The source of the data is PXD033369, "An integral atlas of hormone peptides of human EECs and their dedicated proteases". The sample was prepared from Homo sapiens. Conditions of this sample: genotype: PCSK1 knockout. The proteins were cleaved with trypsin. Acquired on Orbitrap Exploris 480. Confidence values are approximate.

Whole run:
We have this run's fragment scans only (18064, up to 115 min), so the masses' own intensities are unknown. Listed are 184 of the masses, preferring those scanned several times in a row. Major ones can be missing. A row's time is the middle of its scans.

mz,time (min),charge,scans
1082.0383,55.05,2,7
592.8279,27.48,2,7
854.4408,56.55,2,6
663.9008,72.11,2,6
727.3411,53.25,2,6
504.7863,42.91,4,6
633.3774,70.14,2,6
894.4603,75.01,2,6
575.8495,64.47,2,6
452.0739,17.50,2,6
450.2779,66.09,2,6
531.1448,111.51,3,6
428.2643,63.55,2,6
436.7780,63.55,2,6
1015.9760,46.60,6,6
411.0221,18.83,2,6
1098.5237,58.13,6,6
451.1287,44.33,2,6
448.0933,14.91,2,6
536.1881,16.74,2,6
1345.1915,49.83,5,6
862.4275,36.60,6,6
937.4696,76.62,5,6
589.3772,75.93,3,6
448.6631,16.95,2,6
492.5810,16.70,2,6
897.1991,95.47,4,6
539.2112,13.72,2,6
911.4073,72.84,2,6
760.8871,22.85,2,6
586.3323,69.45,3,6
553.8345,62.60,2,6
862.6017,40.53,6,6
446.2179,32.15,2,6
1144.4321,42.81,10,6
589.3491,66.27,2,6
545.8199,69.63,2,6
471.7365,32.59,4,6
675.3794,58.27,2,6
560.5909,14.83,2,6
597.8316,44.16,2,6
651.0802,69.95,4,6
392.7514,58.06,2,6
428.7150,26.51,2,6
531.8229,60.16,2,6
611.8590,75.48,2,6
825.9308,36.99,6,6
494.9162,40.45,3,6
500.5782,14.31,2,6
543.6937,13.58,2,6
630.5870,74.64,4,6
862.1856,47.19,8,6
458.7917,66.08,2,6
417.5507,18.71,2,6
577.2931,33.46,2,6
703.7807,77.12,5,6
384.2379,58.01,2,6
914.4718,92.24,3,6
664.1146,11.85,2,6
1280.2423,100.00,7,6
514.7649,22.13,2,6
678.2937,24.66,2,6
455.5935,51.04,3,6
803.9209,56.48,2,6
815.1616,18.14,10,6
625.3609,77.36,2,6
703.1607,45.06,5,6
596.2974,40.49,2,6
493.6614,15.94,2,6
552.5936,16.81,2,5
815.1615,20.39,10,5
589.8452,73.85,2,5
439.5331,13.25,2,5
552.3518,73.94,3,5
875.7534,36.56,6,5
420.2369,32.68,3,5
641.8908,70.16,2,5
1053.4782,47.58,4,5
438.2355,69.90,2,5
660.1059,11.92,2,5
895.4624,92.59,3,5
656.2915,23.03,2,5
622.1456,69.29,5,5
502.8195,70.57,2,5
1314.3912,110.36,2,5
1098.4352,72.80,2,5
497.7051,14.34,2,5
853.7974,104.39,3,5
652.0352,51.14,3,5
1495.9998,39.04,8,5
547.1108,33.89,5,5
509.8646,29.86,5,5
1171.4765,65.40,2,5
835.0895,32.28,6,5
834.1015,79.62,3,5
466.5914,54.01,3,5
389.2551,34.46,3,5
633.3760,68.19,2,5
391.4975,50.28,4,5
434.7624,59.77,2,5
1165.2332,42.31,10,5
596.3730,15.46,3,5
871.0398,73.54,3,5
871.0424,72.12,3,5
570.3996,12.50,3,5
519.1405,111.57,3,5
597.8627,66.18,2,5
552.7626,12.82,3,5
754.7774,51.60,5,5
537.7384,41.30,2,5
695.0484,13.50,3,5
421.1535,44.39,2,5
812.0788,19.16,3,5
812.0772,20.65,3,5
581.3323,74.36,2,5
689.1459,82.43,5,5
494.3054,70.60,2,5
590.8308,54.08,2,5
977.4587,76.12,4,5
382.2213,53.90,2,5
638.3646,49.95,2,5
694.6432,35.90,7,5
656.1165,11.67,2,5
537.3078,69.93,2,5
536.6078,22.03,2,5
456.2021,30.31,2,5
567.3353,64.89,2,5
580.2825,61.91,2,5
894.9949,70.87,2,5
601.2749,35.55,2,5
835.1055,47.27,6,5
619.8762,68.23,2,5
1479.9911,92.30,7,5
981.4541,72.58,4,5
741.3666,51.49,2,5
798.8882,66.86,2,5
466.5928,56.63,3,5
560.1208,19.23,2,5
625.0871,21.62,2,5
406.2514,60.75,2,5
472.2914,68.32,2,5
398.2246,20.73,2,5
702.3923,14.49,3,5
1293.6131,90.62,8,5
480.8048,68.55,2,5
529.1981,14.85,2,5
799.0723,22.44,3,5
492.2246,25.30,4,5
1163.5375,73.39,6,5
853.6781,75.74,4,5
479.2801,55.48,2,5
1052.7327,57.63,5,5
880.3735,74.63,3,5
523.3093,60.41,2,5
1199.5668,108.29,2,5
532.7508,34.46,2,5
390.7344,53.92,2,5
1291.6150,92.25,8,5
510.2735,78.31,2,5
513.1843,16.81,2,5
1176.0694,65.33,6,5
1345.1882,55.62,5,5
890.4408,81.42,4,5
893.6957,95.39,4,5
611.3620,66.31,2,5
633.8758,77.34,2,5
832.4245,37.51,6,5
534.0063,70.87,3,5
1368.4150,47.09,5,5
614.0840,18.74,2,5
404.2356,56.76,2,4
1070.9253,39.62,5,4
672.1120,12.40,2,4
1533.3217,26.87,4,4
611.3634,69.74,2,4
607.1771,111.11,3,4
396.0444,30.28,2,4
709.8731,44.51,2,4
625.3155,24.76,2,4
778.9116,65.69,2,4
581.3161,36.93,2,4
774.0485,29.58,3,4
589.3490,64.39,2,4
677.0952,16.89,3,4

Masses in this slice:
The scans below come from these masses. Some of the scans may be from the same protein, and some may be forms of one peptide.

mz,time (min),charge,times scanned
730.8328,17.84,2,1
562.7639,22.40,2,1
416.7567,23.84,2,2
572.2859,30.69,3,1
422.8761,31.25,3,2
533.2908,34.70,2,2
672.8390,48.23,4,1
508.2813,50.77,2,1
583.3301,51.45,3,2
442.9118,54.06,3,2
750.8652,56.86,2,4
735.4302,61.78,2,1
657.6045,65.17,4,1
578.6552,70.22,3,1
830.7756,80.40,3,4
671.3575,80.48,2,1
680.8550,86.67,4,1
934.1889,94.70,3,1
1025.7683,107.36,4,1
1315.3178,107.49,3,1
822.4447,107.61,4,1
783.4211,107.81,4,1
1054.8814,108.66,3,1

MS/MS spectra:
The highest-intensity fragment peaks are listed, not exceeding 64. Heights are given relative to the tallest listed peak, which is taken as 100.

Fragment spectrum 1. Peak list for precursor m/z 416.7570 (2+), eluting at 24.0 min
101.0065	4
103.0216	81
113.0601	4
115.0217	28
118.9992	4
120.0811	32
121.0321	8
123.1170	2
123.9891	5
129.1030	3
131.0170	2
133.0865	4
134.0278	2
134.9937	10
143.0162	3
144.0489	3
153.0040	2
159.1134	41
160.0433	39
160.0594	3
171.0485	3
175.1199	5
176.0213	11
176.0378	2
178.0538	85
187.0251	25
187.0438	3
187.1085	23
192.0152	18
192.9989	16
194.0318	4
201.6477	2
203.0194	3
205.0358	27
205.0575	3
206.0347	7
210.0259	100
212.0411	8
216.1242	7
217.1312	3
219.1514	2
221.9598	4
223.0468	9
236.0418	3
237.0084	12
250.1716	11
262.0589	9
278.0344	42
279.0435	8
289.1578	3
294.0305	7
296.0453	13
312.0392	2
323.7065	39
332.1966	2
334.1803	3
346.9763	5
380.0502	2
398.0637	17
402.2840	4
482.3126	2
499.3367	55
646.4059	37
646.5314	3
Top hit: SVFPKVR - 0.80
From: Mucin-13 (MUC13, Q9H3R2), if the peptide is right
Fragment assignments: 499.3367 y4, 159.1134 a2, 323.7065 y5(2+), 646.4059 y5, 120.0811 immonium F, 187.1085 b2, 250.1716 y4(2+), 175.1199 y1, 402.2840 y3, 334.1803 b3, 482.3126 y4-NH3

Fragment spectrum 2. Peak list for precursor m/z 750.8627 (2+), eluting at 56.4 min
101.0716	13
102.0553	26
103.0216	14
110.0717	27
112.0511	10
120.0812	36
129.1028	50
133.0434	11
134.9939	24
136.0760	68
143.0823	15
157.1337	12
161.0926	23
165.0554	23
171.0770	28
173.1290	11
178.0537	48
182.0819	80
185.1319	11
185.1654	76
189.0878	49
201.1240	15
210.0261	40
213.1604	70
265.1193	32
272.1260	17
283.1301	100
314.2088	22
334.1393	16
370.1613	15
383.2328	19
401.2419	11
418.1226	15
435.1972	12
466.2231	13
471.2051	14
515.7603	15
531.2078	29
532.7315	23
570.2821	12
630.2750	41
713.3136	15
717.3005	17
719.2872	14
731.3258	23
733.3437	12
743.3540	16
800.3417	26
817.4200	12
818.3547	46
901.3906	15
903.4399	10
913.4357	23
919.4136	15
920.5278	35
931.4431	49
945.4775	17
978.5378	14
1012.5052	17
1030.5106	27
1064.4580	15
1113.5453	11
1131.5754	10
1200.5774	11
Top hit: LVTSPC[Carbamidomethyl]C[Carbamidomethyl]IVTSTY - 0.99
From: Heat shock protein HSP 90-alpha (HSP90AA1, P07900)
Fragment assignments: 283.1301 y2, 182.0819 y1, 185.1654 a2, 213.1604 b2, 136.0760 immonium Y, 931.4431 b8, 189.0878 internal-TS, 818.3547 b7, 630.2750 internal-PC[Carbamidomethyl]C[Carbamidomethyl]IV, 265.1193 y2-H2O, 531.2078 internal-PC[Carbamidomethyl]C[Carbamidomethyl]I, 171.0770 internal-TS-H2O, 1030.5106 b9, 800.3417 b7-H2O, 913.4357 b8-H2O, 731.3258 internal-PC[Carbamidomethyl]C[Carbamidomethyl]IVT, 161.0926 internal-TS-CO, 314.2088 b3, 383.2328 b4-H2O, 1012.5052 b9-H2O, 370.1613 y3, 201.1240 internal-VT, 418.1226 internal-PC[Carbamidomethyl]C[Carbamidomethyl], 471.2051 y4, 570.2821 y5, 133.0434 immonium C(cam), 401.2419 b4, 1200.5774 b11-H2O, 173.1290 internal-VT-CO, 1113.5453 b10-H2O

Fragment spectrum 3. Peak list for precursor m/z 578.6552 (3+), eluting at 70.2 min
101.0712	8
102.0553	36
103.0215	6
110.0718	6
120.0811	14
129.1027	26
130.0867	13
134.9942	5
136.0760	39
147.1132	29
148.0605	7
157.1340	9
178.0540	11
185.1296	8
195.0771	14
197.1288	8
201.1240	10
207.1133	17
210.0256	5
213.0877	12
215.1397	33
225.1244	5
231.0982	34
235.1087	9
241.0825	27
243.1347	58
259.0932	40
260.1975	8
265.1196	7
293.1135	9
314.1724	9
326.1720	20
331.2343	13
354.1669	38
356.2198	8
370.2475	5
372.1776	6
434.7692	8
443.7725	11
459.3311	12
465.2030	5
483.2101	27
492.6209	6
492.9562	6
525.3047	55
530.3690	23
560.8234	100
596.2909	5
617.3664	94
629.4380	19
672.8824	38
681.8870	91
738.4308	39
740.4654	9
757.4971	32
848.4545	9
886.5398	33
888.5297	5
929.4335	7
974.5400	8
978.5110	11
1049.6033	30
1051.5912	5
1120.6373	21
Top hit: EEIELAYEQVAKALK - 0.99
From: Chloride intracellular channel protein 1 (CLIC1, O00299)
Fragment assignments: 560.8234 y10(2+), 617.3664 y11(2+), 681.8870 y12(2+), 243.1347 internal-EI, 525.3047 y9(2+), 259.0932 b2, 136.0760 immonium Y, 738.4308 y13(2+), 354.1669 b3-H2O, 672.8824 y12-H2O(2+), 102.0553 a1, 231.0982 a2, 886.5398 y8, 215.1397 internal-EI-CO, 757.4971 y7, 1049.6033 y9, 147.1132 y1, 483.2101 b4-H2O, 241.0825 b2-H2O, 129.1027 y1-H2O, 530.3690 y5, 1120.6373 y10, 629.4380 y6, 207.1133 internal-AY-CO, 331.2343 y3, 130.0867 y1-NH3, 459.3311 y4, 443.7725 y8(2+), 235.1087 internal-AY, 314.1724 internal-ELA, 740.4654 y7-NH3, 157.1340 internal-LA-CO, 293.1135 internal-YE, 434.7692 y8-H2O(2+), 101.0712 immonium Q, 260.1975 y2, 185.1296 internal-LA, 356.2198 internal-IEL, 265.1196 internal-YE-CO, 372.1776 b3, 492.9562 y13(3+) iso1, 492.6209 y13(3+), 225.1244 internal-EI-H2O, 596.2909 b5-H2O, 370.2475 internal-VAKA

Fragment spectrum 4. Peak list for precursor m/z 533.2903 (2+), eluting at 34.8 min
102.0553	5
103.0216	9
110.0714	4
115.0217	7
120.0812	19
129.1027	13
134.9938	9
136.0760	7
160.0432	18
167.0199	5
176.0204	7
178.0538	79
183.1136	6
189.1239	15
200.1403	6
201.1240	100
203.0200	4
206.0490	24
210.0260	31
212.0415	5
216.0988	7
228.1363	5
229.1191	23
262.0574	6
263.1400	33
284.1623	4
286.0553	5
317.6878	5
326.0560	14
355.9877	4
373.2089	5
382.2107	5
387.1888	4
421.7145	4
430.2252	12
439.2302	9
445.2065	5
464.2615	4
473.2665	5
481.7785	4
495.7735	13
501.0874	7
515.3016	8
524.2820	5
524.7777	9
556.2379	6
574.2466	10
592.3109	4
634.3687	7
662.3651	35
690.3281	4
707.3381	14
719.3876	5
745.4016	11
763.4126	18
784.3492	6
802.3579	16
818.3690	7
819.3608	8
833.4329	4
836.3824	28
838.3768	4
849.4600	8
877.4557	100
Top hit: LRSTGFTNLG - 0.99
From: Mucin-13 (MUC13, Q9H3R2)
Fragment assignments: 877.4557 b8, 662.3651 b6, 120.0812 immonium F, 763.4126 b7, 189.1239 y2, 495.7735 b9(2+), 430.2252 b8-H2O(2+), 745.4016 b7-H2O, 524.7777 precursor-NH3(2+), 439.2302 b8(2+), 849.4600 a8, 634.3687 a6, 382.2107 b7(2+), 524.2820 precursor-H2O(2+), 373.2089 b7-H2O(2+), 387.1888 y4-NH3

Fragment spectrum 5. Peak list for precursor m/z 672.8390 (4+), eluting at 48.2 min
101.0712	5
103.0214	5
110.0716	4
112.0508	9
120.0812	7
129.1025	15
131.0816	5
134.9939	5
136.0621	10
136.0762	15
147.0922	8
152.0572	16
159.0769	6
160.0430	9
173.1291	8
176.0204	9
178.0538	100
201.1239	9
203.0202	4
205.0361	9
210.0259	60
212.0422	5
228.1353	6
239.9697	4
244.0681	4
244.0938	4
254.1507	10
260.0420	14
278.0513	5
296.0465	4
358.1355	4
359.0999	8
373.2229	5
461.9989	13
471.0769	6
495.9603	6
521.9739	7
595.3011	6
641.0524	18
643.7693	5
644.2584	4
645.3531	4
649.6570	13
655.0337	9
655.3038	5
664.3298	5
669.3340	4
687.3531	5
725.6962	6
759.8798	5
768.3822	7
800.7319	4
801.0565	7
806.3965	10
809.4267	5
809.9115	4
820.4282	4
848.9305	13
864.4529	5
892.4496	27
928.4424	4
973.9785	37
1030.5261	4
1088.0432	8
Top hit: ASLNGADIYSGC[Carbamidomethyl]C[Carbamidomethyl]TLKIEYAKPTR - 0.90
From: Heterogeneous nuclear ribonucleoprotein L (HNRNPL, P14866)
Fragment assignments: 973.9785 y16(2+), 892.4496 y15(2+), 136.0762 immonium Y, 649.6570 y16(3+), 848.9305 y14(2+), 254.1507 b3-H2O, 806.3965 y21(3+), 1088.0432 y18(2+), 768.3822 y20(3+), 159.0769 b2, 595.3011 y15(3+), 725.6962 y18(3+), 131.0816 a2, 373.2229 y3, 687.3531 y17(3+), 864.4529 y7, 358.1355 internal-NGAD, 244.0938 internal-GAD, 1030.5261 y17(2+), 820.4282 y13(2+)

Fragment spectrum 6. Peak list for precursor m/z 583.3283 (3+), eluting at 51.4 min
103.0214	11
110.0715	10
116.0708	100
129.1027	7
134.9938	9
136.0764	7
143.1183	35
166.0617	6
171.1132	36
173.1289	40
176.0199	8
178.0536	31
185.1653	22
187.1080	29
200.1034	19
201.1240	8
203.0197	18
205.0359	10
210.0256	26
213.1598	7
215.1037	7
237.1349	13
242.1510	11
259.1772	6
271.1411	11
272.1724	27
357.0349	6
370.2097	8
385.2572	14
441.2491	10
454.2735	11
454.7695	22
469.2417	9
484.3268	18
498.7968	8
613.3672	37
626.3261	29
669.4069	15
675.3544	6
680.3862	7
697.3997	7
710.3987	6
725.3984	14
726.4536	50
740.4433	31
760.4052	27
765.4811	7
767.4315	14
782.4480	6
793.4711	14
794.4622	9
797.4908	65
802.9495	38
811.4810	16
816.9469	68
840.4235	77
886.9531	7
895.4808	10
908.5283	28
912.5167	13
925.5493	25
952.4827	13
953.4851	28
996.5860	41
Top hit: DVSRPAVDPAANRLGLP - 0.99
From: Neuropeptide W (NPW, Q8N729)
Fragment assignments: 116.0708 y1, 840.4235 b8, 816.9469 b16(2+), 740.4433 y7, 626.3261 b6, 187.1080 a2, 908.5283 y9, 760.4052 b15(2+), 454.7695 y9(2+), 811.4810 y8, 669.4069 y6, 725.3984 b7, 767.4315 y15(2+), 469.2417 b9(2+), 697.3997 a7, 215.1037 b2, 675.3544 b13(2+)

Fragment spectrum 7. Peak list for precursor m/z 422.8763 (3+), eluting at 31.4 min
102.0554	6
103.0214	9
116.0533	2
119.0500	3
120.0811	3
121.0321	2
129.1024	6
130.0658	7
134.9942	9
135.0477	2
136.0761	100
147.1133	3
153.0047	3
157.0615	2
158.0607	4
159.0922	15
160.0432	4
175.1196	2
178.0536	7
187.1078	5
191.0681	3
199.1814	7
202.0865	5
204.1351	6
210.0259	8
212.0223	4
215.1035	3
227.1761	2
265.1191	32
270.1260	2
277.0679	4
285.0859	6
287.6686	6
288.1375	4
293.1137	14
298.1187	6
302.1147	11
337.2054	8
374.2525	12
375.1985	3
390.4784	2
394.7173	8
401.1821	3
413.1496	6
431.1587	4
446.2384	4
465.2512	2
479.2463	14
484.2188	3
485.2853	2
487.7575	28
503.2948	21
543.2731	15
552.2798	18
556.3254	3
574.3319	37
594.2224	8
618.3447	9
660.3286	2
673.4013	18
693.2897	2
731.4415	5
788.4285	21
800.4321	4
Top hit: YEWDVAEARK - 0.99
From: Elongation factor 2 (EEF2, P13639)
Fragment assignments: 136.0761 immonium Y, 574.3319 y5, 265.1191 a2, 487.7575 y8(2+), 788.4285 y7, 503.2948 y4, 673.4013 y6, 552.2798 y9(2+), 159.0922 immonium W, 543.2731 y9-H2O(2+), 479.2463 y8-NH3(2+), 293.1137 b2, 374.2525 y3, 302.1147 internal-WD, 394.7173 y7(2+), 594.2224 b4, 337.2054 y6(2+), 102.0554 immonium E, 413.1496 internal-EWD-H2O, 287.6686 y5(2+), 129.1024 y1-H2O, 187.1078 internal-DV-CO, 431.1587 internal-EWD, 147.1133 y1, 215.1035 internal-DV, 401.1821 internal-WDV, 556.3254 y5-H2O, 693.2897 b5, 485.2853 y4-H2O

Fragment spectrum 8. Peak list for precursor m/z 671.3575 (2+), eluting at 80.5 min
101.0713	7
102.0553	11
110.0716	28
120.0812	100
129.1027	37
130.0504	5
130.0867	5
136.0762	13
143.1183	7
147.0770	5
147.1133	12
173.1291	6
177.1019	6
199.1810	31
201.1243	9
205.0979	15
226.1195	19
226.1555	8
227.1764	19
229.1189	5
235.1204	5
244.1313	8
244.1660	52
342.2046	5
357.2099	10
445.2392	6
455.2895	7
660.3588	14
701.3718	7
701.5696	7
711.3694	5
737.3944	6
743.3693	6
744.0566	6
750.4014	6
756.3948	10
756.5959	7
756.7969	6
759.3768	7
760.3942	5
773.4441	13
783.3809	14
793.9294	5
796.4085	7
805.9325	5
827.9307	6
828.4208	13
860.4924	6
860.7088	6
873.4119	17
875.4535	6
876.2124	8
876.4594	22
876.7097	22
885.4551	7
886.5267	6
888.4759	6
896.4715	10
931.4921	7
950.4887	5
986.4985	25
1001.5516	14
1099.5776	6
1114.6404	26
Top hit: [Acetyl]-SLIINTFYSNK - 0.99
From: Heat shock protein HSP 90-beta (HSP90AB1, P08238) (or a close relative)
Fragment assignments: 120.0812 immonium F, 129.1027 y1-H2O, 986.4985 y8, 873.4119 y7, 136.0762 immonium Y, 147.1133 y1, 102.0553 a1, 244.1313 y2-NH3, 759.3768 y6, 1099.5776 y9, 130.0504 b1, 130.0867 y1-NH3
Another precursor seems to contribute: IILDLISESPIK/2 at m/z 670.91, with 227.1764 b2, 455.2895 b4, 660.3588 y6, 773.4441 y7, 886.5267 y8, 1001.5516 y9, 1114.6404 y10

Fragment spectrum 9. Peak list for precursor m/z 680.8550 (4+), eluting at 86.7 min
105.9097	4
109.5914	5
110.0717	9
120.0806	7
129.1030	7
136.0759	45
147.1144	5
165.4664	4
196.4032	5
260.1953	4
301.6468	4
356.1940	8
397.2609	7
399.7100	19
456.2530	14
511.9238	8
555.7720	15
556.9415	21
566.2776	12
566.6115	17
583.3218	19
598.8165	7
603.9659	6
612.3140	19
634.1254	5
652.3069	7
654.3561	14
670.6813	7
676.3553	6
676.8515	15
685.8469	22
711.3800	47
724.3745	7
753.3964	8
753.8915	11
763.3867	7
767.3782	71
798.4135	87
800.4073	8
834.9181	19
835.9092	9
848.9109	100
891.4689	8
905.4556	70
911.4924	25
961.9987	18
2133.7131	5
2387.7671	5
Top hit: [Gln->pyro-Glu]-QAKEERTFHIFYYLLSGAGEHLK - 0.99
From: Myosin-9 (MYH9, P35579)
Fragment assignments: 848.9109 b13(2+), 798.4135 y8, 767.3782 b12(2+), 905.4556 b14(2+), 711.3800 y7, 136.0759 immonium Y, 911.4924 y9, 685.8469 b11(2+), 399.7100 y8(2+), 583.3218 y5, 612.3140 b10(2+), 961.9987 b15(2+), 566.6115 b13(3+) iso1, 555.7720 b9(2+), 676.8515 b11-H2O(2+), 654.3561 y6, 456.2530 y9(2+), 566.2776 b13(3+), 110.0717 immonium H, 356.1940 y7(2+), 511.9238 b12(3+), 120.0806 immonium F, 397.2609 y3, 670.6813 b16(3+), 129.1030 y1-H2O, 603.9659 b14(3+), 676.3553 precursor-H2O(4+), 147.1144 y1, 260.1953 y2

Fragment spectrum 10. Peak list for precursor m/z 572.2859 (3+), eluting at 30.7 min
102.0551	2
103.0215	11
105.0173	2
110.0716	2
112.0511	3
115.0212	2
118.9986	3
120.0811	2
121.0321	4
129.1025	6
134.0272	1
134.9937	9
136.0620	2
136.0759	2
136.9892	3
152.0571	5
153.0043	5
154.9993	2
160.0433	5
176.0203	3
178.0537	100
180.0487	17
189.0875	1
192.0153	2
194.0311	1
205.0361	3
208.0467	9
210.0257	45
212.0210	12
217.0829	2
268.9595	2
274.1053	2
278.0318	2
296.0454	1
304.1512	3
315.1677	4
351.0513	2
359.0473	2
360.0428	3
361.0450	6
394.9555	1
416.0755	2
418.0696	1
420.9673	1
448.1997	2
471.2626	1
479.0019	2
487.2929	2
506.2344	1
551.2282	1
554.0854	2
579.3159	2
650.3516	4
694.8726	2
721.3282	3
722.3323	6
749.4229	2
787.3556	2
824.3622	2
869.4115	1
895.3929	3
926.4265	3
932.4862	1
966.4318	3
Top hit: GSHLDQGEAAVAFKPTS - 0.90
From: Epidermal growth factor receptor kinase substrate 8 (EPS8, Q12929)
Fragment assignments: 650.3516 y6, 966.4318 b10, 895.3929 b9, 304.1512 y3, 579.3159 y5, 749.4229 y7, 120.0811 immonium F, 824.3622 b8, 448.1997 b9(2+), 110.0716 immonium H, 102.0551 immonium E, 189.0875 y2-H2O

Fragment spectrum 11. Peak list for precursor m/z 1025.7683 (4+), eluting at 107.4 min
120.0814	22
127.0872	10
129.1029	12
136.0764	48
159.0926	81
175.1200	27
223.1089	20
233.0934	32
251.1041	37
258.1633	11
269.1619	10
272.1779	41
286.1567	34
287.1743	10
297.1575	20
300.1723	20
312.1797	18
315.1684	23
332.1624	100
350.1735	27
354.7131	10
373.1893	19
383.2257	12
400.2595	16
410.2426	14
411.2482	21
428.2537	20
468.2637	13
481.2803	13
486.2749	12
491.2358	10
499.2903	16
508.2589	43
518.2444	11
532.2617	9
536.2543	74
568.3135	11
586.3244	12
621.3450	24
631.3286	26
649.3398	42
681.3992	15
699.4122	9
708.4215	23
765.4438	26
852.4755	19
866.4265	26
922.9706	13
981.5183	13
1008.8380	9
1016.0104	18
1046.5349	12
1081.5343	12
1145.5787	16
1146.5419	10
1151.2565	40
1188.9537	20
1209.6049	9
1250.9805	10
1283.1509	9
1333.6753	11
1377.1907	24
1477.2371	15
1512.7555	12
Top hit: YSVWIGGSILASLSTFQQMWISKQEYDESGPSIVHR - 0.99
From: Actin, cytoplasmic 2 (ACTG1, P63261) (or a close relative)
Fragment assignments: 332.1624 b3-H2O, 159.0926 immonium W, 536.2543 b4, 136.0764 immonium Y, 508.2589 a4, 649.3398 b5, 272.1779 internal-WI-CO, 1151.2565 y31(3+), 251.1041 b2, 286.1567 internal-VW, 233.0934 b2-H2O, 175.1200 y1, 350.1735 b3, 631.3286 b5-H2O, 866.4265 y15(2+), 765.4438 y7, 621.3450 a5, 1377.1907 y23(2+), 708.4215 y6, 315.1684 internal-IGGS, 120.0814 immonium F, 411.2482 y3, 300.1723 internal-WI, 1188.9537 y32(3+), 223.1089 a2, 852.4755 y8, 373.1893 internal-SVW, 1016.0104 y17(2+), 312.1797 y2, 1145.5787 y19(2+), 1477.2371 y25(2+), 981.5183 y9, 922.9706 y16(2+), 1512.7555 y26(2+), 486.2749 internal-SVWI, 1081.5343 y18(2+), 1046.5349 y27(3+), 383.2257 y7(2+), 258.1633 internal-VW-CO, 518.2444 b4-H2O, 1333.6753 y22(2+), 354.7131 y6(2+), 1250.9805 y33(3+), 1209.6049 y20(2+), 1008.8380 y26(3+)

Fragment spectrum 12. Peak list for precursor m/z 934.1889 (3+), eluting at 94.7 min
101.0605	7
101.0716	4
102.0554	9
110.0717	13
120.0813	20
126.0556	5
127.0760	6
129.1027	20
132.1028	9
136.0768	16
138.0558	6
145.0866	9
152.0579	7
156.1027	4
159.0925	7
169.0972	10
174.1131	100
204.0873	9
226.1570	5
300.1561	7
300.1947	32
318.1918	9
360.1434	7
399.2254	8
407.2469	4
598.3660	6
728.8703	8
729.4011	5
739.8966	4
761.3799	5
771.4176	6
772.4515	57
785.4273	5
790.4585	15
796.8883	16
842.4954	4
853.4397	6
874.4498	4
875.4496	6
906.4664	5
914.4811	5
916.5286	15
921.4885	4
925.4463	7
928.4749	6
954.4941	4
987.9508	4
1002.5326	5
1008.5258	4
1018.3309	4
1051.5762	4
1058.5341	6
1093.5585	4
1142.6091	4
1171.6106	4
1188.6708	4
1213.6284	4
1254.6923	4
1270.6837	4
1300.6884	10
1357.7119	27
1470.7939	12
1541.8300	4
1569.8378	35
Top hit: no reliable match

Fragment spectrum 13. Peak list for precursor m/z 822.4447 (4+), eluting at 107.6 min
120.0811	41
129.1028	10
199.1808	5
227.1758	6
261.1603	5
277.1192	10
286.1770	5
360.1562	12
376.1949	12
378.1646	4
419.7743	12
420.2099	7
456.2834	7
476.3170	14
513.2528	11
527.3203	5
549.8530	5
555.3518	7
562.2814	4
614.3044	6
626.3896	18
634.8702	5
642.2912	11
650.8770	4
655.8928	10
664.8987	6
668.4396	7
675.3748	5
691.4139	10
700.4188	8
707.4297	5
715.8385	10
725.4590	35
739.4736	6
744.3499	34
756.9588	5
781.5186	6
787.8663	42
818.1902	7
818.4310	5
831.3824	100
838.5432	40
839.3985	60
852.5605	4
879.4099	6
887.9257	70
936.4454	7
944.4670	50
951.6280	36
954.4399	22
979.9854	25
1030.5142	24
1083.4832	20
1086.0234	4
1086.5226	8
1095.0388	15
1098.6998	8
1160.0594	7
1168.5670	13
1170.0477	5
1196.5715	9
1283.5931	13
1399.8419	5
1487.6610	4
Top hit: AVKDLVVLLFETALLSSGFSLEDPQTHSNR - 0.99
From: Heat shock protein HSP 90-beta (HSP90AB1, P08238)
Fragment assignments: 831.3824 y15(2+), 887.9257 y16(2+), 944.4670 y17(2+), 787.8663 y14(2+), 120.0811 immonium F, 838.5432 b8, 951.6280 b9, 725.4590 b7, 744.3499 y13(2+), 979.9854 y18(2+), 1030.5142 y19(2+), 954.4399 y8, 1083.4832 y9, 626.3896 b6, 1095.0388 y20(2+), 476.3170 b9(2+), 1168.5670 y21(2+), 1283.5931 y11, 419.7743 b8(2+), 360.1562 internal-FET-H2O, 376.1949 y3, 513.2528 y4, 715.8385 y12(2+), 655.8928 b12-H2O(2+), 277.1192 internal-FE, 691.4139 b13-H2O(2+), 1196.5715 y10, 700.4188 b13(2+), 1098.6998 b10, 1086.5226 y20-NH3(2+), 420.2099 y7(2+), 818.1902 precursor-NH3(4+), 456.2834 internal-VKDL, 1160.0594 y21-NH3(2+), 614.3044 y5, 664.8987 b12(2+), 227.1758 internal-LL, 879.4099 y16-NH3(2+), 527.3203 b5, 286.1770 internal-TAL, 549.8530 b10(2+), 199.1808 internal-LL-CO, 756.9588 b14(2+), 261.1603 internal-LF, 1086.0234 y20-H2O(2+), 378.1646 internal-FET

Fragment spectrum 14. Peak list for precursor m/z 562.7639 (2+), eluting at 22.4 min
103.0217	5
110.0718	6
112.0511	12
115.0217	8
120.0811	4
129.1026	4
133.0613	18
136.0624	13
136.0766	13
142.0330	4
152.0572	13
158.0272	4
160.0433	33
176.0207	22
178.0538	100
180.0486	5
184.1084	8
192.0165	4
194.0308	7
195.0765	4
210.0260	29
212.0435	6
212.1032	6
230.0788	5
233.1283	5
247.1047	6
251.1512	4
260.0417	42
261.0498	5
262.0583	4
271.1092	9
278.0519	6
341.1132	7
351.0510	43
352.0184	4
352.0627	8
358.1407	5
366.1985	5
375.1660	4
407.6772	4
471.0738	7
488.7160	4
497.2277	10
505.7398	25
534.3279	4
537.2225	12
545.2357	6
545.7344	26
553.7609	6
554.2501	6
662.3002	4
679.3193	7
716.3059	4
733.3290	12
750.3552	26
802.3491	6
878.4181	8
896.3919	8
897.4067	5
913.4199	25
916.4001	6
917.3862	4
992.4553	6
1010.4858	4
Top hit: NPYARFENN - 0.99
From: Pituitary tumor-transforming gene 1 protein-interacting protein (PTTG1IP, P53801)
Fragment assignments: 750.3552 y6, 913.4199 y7, 505.7398 y8(2+), 133.0613 y1, 136.0766 immonium Y, 733.3290 y6-NH3, 497.2277 y8-NH3(2+), 896.3919 y7-NH3, 878.4181 b7, 184.1084 a2, 679.3193 y5, 992.4553 b8, 247.1047 y2, 554.2501 precursor-NH3(2+), 212.1032 b2, 553.7609 precursor-H2O(2+), 230.0788 y2-NH3, 358.1407 b3-NH3, 120.0811 immonium F, 375.1660 b3, 195.0765 b2-NH3

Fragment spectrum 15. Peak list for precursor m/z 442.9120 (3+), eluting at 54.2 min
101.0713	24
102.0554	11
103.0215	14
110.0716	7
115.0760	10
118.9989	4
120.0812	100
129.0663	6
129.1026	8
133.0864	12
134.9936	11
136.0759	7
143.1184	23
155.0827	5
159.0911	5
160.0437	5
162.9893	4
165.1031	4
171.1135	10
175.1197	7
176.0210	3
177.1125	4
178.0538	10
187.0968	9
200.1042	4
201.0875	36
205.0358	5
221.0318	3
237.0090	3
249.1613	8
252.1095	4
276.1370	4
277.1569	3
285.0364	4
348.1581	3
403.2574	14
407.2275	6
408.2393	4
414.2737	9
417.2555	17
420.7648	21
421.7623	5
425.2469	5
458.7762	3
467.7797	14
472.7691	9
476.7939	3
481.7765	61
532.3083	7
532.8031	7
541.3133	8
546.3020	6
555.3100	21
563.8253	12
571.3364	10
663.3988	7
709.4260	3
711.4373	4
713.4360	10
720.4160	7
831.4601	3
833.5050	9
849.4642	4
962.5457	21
Top hit: GGHKLGLGLEFQA - 0.99
From: Non-selective voltage-gated ion channel VDAC1 (VDAC1, P21796)
Fragment assignments: 120.0812 immonium F, 481.7765 b10(2+), 201.0875 y2-NH3, 101.0713 immonium Q, 143.1184 internal-LG-CO, 962.5457 b10, 555.3100 b11(2+), 417.2555 b9(2+), 102.0554 immonium E, 171.1135 internal-LG, 833.5050 b9, 472.7691 b10-H2O(2+), 720.4160 b8, 532.3083 b6-H2O, 663.3988 b7, 110.0716 immonium H, 546.3020 b11-H2O(2+), 252.1095 b3, 200.1042 y2-H2O, 276.1370 internal-FQ, 348.1581 y3-NH3

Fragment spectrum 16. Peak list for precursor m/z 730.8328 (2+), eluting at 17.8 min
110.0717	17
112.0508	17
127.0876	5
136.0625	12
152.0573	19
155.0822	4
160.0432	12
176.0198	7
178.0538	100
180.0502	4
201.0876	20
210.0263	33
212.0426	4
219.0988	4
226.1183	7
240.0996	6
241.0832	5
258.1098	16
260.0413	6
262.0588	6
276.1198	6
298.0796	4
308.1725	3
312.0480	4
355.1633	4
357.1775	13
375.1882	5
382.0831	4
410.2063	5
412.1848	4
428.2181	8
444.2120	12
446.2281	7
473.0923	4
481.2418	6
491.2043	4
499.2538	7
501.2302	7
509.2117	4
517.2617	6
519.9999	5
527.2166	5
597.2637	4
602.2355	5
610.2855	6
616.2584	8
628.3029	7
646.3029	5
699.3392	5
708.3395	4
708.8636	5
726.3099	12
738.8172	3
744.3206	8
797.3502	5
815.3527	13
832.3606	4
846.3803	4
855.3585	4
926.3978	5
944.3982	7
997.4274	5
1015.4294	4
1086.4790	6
Top hit: SSTVAAEAQDGPQEA - 0.99
From: Polymeric immunoglobulin receptor (PIGR, P01833)
Fragment assignments: 201.0876 y2-H2O, 258.1098 b3-H2O, 357.1775 b4-H2O, 815.3527 y8, 444.2120 y4, 726.3099 y7-H2O, 428.2181 b5-H2O, 616.2584 y6, 744.3206 y7, 501.2302 y5, 628.3029 b7-H2O, 446.2281 b5, 944.3982 y9, 499.2538 b6-H2O, 1086.4790 y11, 276.1198 b3, 517.2617 b6, 646.3029 b7, 926.3978 y9-H2O, 375.1882 b4, 797.3502 y8-H2O, 699.3392 b8-H2O, 997.4274 y10-H2O, 1015.4294 y10, 355.1633 internal-PQE, 412.1848 internal-GPQE, 219.0988 y2

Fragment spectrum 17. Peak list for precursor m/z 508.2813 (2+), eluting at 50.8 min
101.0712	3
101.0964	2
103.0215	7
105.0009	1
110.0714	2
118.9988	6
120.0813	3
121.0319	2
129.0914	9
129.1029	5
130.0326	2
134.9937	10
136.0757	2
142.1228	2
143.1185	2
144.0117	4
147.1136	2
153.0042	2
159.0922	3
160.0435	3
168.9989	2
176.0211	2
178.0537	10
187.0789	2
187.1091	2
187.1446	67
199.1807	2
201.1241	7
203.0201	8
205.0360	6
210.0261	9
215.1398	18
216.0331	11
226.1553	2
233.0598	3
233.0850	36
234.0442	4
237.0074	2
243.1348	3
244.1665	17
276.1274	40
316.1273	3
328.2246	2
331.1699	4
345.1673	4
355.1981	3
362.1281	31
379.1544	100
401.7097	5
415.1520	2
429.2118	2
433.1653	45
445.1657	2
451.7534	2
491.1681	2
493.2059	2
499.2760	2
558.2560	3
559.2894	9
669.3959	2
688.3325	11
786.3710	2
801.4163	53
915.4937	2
Top hit: TILEWEPK - 0.98
From: Tissue factor (F3, P13726)
Fragment assignments: 187.1446 a2, 801.4163 y6, 215.1398 b2, 244.1665 y2, 688.3325 y5, 559.2894 y4, 129.1029 y1-H2O, 558.2560 internal-LEWE, 159.0922 immonium W, 355.1981 y3-H2O, 499.2760 precursor-H2O(2+), 147.1136 y1, 429.2118 internal-LEW, 226.1553 y2-H2O, 328.2246 b3

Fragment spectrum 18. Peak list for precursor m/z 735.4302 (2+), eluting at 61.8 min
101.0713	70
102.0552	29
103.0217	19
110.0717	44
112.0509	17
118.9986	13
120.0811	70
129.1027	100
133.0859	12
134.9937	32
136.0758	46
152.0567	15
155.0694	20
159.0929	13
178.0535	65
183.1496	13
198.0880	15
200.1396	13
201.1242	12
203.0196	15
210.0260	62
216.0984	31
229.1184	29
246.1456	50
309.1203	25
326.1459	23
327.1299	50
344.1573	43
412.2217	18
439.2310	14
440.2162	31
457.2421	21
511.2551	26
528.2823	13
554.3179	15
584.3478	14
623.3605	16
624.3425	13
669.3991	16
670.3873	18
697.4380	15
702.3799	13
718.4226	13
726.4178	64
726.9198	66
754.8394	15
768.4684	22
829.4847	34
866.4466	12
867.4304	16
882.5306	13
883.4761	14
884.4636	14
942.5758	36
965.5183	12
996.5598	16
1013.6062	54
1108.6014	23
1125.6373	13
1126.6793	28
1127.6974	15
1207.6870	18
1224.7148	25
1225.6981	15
Top hit: QSQIALNEKLVNL - 0.99
From: Eukaryotic translation initiation factor 3 subunit F (EIF3F, O00303)
Fragment assignments: 101.0713 a1, 726.9198 precursor-NH3(2+), 726.4178 precursor-H2O(2+), 1013.6062 y9, 246.1456 y2, 327.1299 b3-NH3, 344.1573 b3, 942.5758 y8, 829.4847 y7, 216.0984 b2, 440.2162 b4-NH3, 229.1184 y2-NH3, 102.0552 immonium E, 1126.6793 y10, 511.2551 b5-NH3, 1224.7148 b11, 326.1459 b3-H2O, 1108.6014 b10-NH3, 457.2421 b4, 1207.6870 b11-NH3, 623.3605 b6-H2O, 996.5598 y9-NH3, 867.4304 b8-NH3, 554.3179 b10-H2O(2+), 697.4380 y6-H2O, 198.0880 b2-H2O, 439.2310 b4-H2O, 884.4636 b8, 1125.6373 b10, 528.2823 b5, 624.3425 b6-NH3, 866.4466 b8-H2O

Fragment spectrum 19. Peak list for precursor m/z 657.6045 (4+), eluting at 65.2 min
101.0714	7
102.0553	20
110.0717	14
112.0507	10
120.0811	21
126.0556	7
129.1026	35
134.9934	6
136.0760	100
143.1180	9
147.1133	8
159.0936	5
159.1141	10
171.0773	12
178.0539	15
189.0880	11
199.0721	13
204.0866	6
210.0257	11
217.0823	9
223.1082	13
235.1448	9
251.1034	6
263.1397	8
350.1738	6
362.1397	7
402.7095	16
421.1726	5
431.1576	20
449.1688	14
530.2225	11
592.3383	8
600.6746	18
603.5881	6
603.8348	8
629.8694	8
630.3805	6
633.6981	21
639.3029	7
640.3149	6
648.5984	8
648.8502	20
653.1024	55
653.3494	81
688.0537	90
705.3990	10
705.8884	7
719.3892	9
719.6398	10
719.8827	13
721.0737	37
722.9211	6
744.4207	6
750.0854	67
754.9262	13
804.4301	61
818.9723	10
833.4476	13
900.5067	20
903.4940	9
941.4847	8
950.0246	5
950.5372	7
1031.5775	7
Top hit: ESYSVYVYKVLKQVHPDTGISSK - 0.99
From: Histone H2B type 1-D (H2BC5, P58876) (or a close relative)
Fragment assignments: 136.0760 immonium Y, 688.0537 y18(3+), 653.3494 precursor-NH3(4+), 750.0854 y20(3+), 804.4301 y21(3+), 653.1024 precursor-H2O(4+), 721.0737 y19(3+), 129.1026 y1-H2O, 633.6981 y17(3+), 102.0553 a1, 900.5067 y16(2+), 648.8502 y12(2+), 600.6746 y16(3+), 402.7095 y8(2+), 110.0717 immonium H, 449.1688 b4-H2O, 754.9262 y14(2+), 833.4476 y22(3+), 223.1082 internal-SY-CO, 199.0721 b2-H2O, 189.0880 a2, 705.3990 y13(2+), 818.9723 y15(2+), 217.0823 b2, 235.1448 internal-VY-CO, 903.4940 b15-H2O(2+), 263.1397 internal-VY, 941.4847 y9, 147.1133 y1, 592.3383 y6, 362.1397 b3-H2O, 101.0714 immonium Q, 1031.5775 y18(2+), 350.1738 internal-YSV, 251.1034 internal-SY

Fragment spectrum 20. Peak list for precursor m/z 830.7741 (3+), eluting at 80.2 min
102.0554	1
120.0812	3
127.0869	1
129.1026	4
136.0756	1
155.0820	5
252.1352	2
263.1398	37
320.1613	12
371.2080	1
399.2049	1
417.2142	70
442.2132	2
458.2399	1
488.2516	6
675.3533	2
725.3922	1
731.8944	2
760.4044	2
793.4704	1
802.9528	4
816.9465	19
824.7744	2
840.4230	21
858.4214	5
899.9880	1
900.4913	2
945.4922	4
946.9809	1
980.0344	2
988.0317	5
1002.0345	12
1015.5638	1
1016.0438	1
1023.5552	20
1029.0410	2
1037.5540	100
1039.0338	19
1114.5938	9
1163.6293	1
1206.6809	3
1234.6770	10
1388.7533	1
Against scan 6, this peptide measures about 742.34 Da heavier. The peaks in common include that scan's b7, b8, b13(2+), b15(2+) and b16(2+). Shifted by that mass: scan 6's y1 to 858.4214 (y8 here).
Top hit: DVSRPAVDPAANRLGLPC[Carbamidomethyl]LAPGPF - 0.99
From: Neuropeptide W (NPW, Q8N729)
Fragment assignments: 1037.5540 b20(2+), 417.2142 y4, 263.1398 y2, 840.4230 b8, 816.9465 b16(2+), 320.1613 y3, 1002.0345 b19(2+), 1114.5938 b22(2+), 488.2516 y5, 858.4214 y8, 155.0820 internal-PG, 945.4922 b18(2+), 120.0812 immonium F, 1029.0410 b20-NH3(2+), 760.4044 b15(2+), 675.3533 b13(2+), 442.2132 internal-PC[Carbamidomethyl]LA, 824.7744 precursor-H2O(3+), 731.8944 b14(2+), 252.1352 internal-PGP, 458.2399 b4, 127.0869 internal-PG-CO, 399.2049 y4-H2O, 725.3922 b7

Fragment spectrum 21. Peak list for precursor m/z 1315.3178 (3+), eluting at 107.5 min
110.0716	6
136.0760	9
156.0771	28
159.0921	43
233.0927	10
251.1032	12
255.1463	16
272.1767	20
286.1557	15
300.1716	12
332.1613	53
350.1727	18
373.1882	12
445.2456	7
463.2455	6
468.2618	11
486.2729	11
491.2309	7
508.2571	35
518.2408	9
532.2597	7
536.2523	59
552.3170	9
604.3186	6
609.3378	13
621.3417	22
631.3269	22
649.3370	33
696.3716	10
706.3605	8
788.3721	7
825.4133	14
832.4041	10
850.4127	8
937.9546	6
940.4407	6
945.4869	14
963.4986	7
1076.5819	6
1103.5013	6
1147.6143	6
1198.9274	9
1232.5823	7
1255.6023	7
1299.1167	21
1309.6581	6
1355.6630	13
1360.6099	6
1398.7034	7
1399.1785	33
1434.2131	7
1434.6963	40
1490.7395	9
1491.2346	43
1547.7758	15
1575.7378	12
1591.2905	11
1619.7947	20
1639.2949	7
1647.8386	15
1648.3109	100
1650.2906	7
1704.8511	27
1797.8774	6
Against scan 11, the neutral mass is about 156.11 Da lighter. Recurring here: that scan's b2, b3, b4 and b5. Moved by the same mass, divided by the ion's charge: scan 11's y6 to 552.3170 (y5 here), y7 to 609.3378 (y6 here), y8 to 696.3716 (y7 here), y9 to 825.4133 (y8 here), y15(2+) to 788.3721 (y14(2+) here).
Top hit: YSVWIGGSILASLSTFQQMWISKQEYDESGPSIVH - 0.99
From: Actin, cytoplasmic 2 (ACTG1, P63261) (or a close relative)
Fragment assignments: 1648.3109 y30(2+), 536.2523 b4, 332.1613 b3-H2O, 1491.2346 y26(2+), 159.0921 immonium W, 1434.6963 y25(2+), 508.2571 a4, 649.3370 b5, 1399.1785 y24(2+), 156.0771 y1, 1704.8511 y31(2+), 621.3417 a5, 631.3269 b5-H2O, 1299.1167 y22(2+), 272.1767 internal-WI-CO, 1619.7947 y29(2+), 350.1727 b3, 255.1463 y2, 286.1557 internal-VW, 1547.7758 y27(2+), 825.4133 y8, 945.4869 b9-H2O, 1355.6630 y23(2+), 609.3378 y6, 251.1032 b2, 373.1882 internal-SVW, 1575.7378 y14, 300.1716 internal-WI, 486.2729 internal-SVWI, 1591.2905 y28(2+), 832.4041 b8-H2O, 696.3716 y7, 233.0927 b2-H2O, 1198.9274 y32(3+), 552.3170 y5, 518.2408 b4-H2O, 136.0760 immonium Y, 850.4127 b8, 706.3605 b6, 1255.6023 y21(2+), 963.4986 b9, 788.3721 y14(2+), 1639.2949 y30-H2O(2+), 940.4407 y9, 1103.5013 y10, 1360.6099 y12, 1076.5819 b10, 1147.6143 b11, 1797.8774 y32(2+), 937.9546 y16(2+), 110.0716 immonium H

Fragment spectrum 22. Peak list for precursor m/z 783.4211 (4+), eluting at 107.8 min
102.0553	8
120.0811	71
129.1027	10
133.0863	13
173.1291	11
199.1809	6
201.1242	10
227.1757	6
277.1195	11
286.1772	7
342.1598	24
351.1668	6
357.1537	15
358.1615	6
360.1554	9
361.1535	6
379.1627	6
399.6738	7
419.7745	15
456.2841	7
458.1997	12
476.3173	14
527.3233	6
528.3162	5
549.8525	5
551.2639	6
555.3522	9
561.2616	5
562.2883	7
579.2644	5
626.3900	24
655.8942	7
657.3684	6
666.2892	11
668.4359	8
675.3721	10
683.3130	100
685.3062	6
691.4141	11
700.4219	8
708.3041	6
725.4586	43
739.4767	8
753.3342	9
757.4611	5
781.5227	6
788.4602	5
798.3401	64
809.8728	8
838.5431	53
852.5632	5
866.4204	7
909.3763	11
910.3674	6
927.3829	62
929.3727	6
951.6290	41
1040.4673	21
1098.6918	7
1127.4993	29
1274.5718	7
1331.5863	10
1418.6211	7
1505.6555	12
Against scan 13, this peptide measures about 156.09 Da lighter. Recurring here: scan 13's b7, b8, b8(2+), b9, b9(2+), b10, b10(2+) and b13(2+). Shifted by that mass, divided by the ion's charge: that scan's y4 to 357.1537 (y3 here), y5 to 458.1997 (y4 here), y7(2+) to 342.1598 (y6(2+) here), y8 to 798.3401 (y7 here), y9 to 927.3829 (y8 here).
Top hit: AVKDLVVLLFETALLSSGFSLEDPQTHSN - 0.99
From: Heat shock protein HSP 90-beta (HSP90AB1, P08238) (or a close relative)
Fragment assignments: 683.3130 y6, 120.0811 immonium F, 798.3401 y7, 927.3829 y8, 838.5431 b8, 725.4586 b7, 951.6290 b9, 1127.4993 y10, 626.3900 b6, 342.1598 y6(2+), 1040.4673 y9, 419.7745 b8(2+), 357.1537 y3, 476.3173 b9(2+), 458.1997 y4, 1505.6555 y14, 173.1291 internal-LS-CO, 909.3763 y8-H2O, 691.4141 b13-H2O(2+), 277.1195 internal-FE, 201.1242 internal-LS, 1331.5863 y12, 753.3342 y14(2+), 102.0553 immonium E, 809.8728 y15(2+), 700.4219 b13(2+), 866.4204 y16(2+), 655.8942 b12-H2O(2+), 399.6738 y7(2+), 1098.6918 b10, 286.1772 internal-TAL, 1274.5718 y11, 1418.6211 y13, 456.2841 internal-VKDL, 527.3233 b5, 227.1757 internal-LL, 379.1627 internal-SSGF, 358.1615 internal-LED, 199.1809 internal-LL-CO, 549.8525 b10(2+)

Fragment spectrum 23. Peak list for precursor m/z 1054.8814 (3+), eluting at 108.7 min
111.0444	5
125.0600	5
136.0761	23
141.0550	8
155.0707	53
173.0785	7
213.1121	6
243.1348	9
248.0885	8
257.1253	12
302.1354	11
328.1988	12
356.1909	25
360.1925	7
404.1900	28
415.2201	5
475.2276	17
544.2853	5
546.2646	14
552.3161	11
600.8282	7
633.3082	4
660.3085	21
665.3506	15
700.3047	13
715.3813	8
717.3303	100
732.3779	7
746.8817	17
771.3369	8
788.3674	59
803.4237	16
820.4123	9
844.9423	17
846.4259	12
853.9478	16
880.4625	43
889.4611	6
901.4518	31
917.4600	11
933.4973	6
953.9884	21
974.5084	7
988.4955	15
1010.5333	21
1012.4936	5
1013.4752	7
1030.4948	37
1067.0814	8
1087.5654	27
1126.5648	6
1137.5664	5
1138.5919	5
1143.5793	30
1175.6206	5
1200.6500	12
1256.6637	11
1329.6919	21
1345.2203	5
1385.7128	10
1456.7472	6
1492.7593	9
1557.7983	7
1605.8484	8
Top hit: VGAGAPVYMAAVLEYLTAEILELAGNAARDN - 0.99
From: Histone H2A type 2-A (H2AC18, Q6FI13) (or a close relative)
Fragment assignments: 717.3303 y7, 788.3674 y8, 1030.4948 y10, 901.4518 y9, 1143.5793 y11, 404.1900 y3, 1087.5654 b12, 356.1909 b5, 136.0761 immonium Y, 660.3085 y6, 1329.6919 b14, 475.2276 y4, 988.4955 b11, 546.2646 y5, 700.3047 y7-NH3, 846.4259 b9, 257.1253 internal-NAA, 328.1988 a5, 1200.6500 b13, 1256.6637 y12, 302.1354 internal-TAE, 917.4600 b10, 552.3161 b7, 1385.7128 y13, 1492.7593 b15, 243.1348 internal-LE, 715.3813 b8, 248.0885 y2, 771.3369 y8-NH3, 1605.8484 b16, 1013.4752 y10-NH3, 1557.7983 y15, 360.1925 internal-PVY, 1456.7472 y14, 889.4611 a10, 415.2201 internal-LTAE, 1012.4936 y10-H2O, 633.3082 internal-PVYMAA

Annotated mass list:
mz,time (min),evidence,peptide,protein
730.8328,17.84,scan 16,SSTVAAEAQDGPQEA,PIGR
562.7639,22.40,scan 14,NPYARFENN,PTTG1IP
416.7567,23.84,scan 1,SVFPKVR (uncertain),"MUC13, if the peptide is right"
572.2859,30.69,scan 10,GSHLDQGEAAVAFKPTS,EPS8
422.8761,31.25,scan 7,YEWDVAEARK,EEF2
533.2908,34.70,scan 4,LRSTGFTNLG,MUC13
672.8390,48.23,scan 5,ASLNGADIYSGC[Carbamidomethyl]C[Carbamidomethyl]TLKIEYAKPTR,HNRNPL
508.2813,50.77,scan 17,TILEWEPK,F3
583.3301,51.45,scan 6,DVSRPAVDPAANRLGLP,NPW
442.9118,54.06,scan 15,GGHKLGLGLEFQA,VDAC1
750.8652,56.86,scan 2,LVTSPC[Carbamidomethyl]C[Carbamidomethyl]IVTSTY,HSP90AA1
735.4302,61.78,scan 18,QSQIALNEKLVNL,EIF3F
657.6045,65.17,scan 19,ESYSVYVYKVLKQVHPDTGISSK,H2BC5 (or a close relative)
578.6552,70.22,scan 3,EEIELAYEQVAKALK,CLIC1
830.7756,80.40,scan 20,DVSRPAVDPAANRLGLPC[Carbamidomethyl]LAPGPF,NPW
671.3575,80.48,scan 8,[Acetyl]-SLIINTFYSNK,HSP90AB1 (or a close relative)
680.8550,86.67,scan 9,[Gln->pyro-Glu]-QAKEERTFHIFYYLLSGAGEHLK,MYH9
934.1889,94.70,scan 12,unknown,-
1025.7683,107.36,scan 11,YSVWIGGSILASLSTFQQMWISKQEYDESGPSIVHR,ACTG1 (or a close relative)
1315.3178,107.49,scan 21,YSVWIGGSILASLSTFQQMWISKQEYDESGPSIVH,ACTG1 (or a close relative)
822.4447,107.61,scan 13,AVKDLVVLLFETALLSSGFSLEDPQTHSNR,HSP90AB1
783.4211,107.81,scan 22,AVKDLVVLLFETALLSSGFSLEDPQTHSN,HSP90AB1 (or a close relative)
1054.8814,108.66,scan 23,VGAGAPVYMAAVLEYLTAEILELAGNAARDN,H2AC18 (or a close relative)

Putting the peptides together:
- Scans 6 and 20: 2 peptides of Neuropeptide W (NPW, Q8N729). These scans cover residues 142-165 of its 165 residues.
- Scans 8, 13 and 22: 3 peptides of Heat shock protein HSP 90-beta (HSP90AB1, P08238). These scans cover residues 26-36 and 650-679 of its 724 residues. 2 of the peptides could also come from a close relative.
- Scans 11 and 21: 2 peptides of Actin, cytoplasmic 2 (ACTG1, P63261). These scans cover residues 337-372 of its 375 residues. Each could also come from a close relative.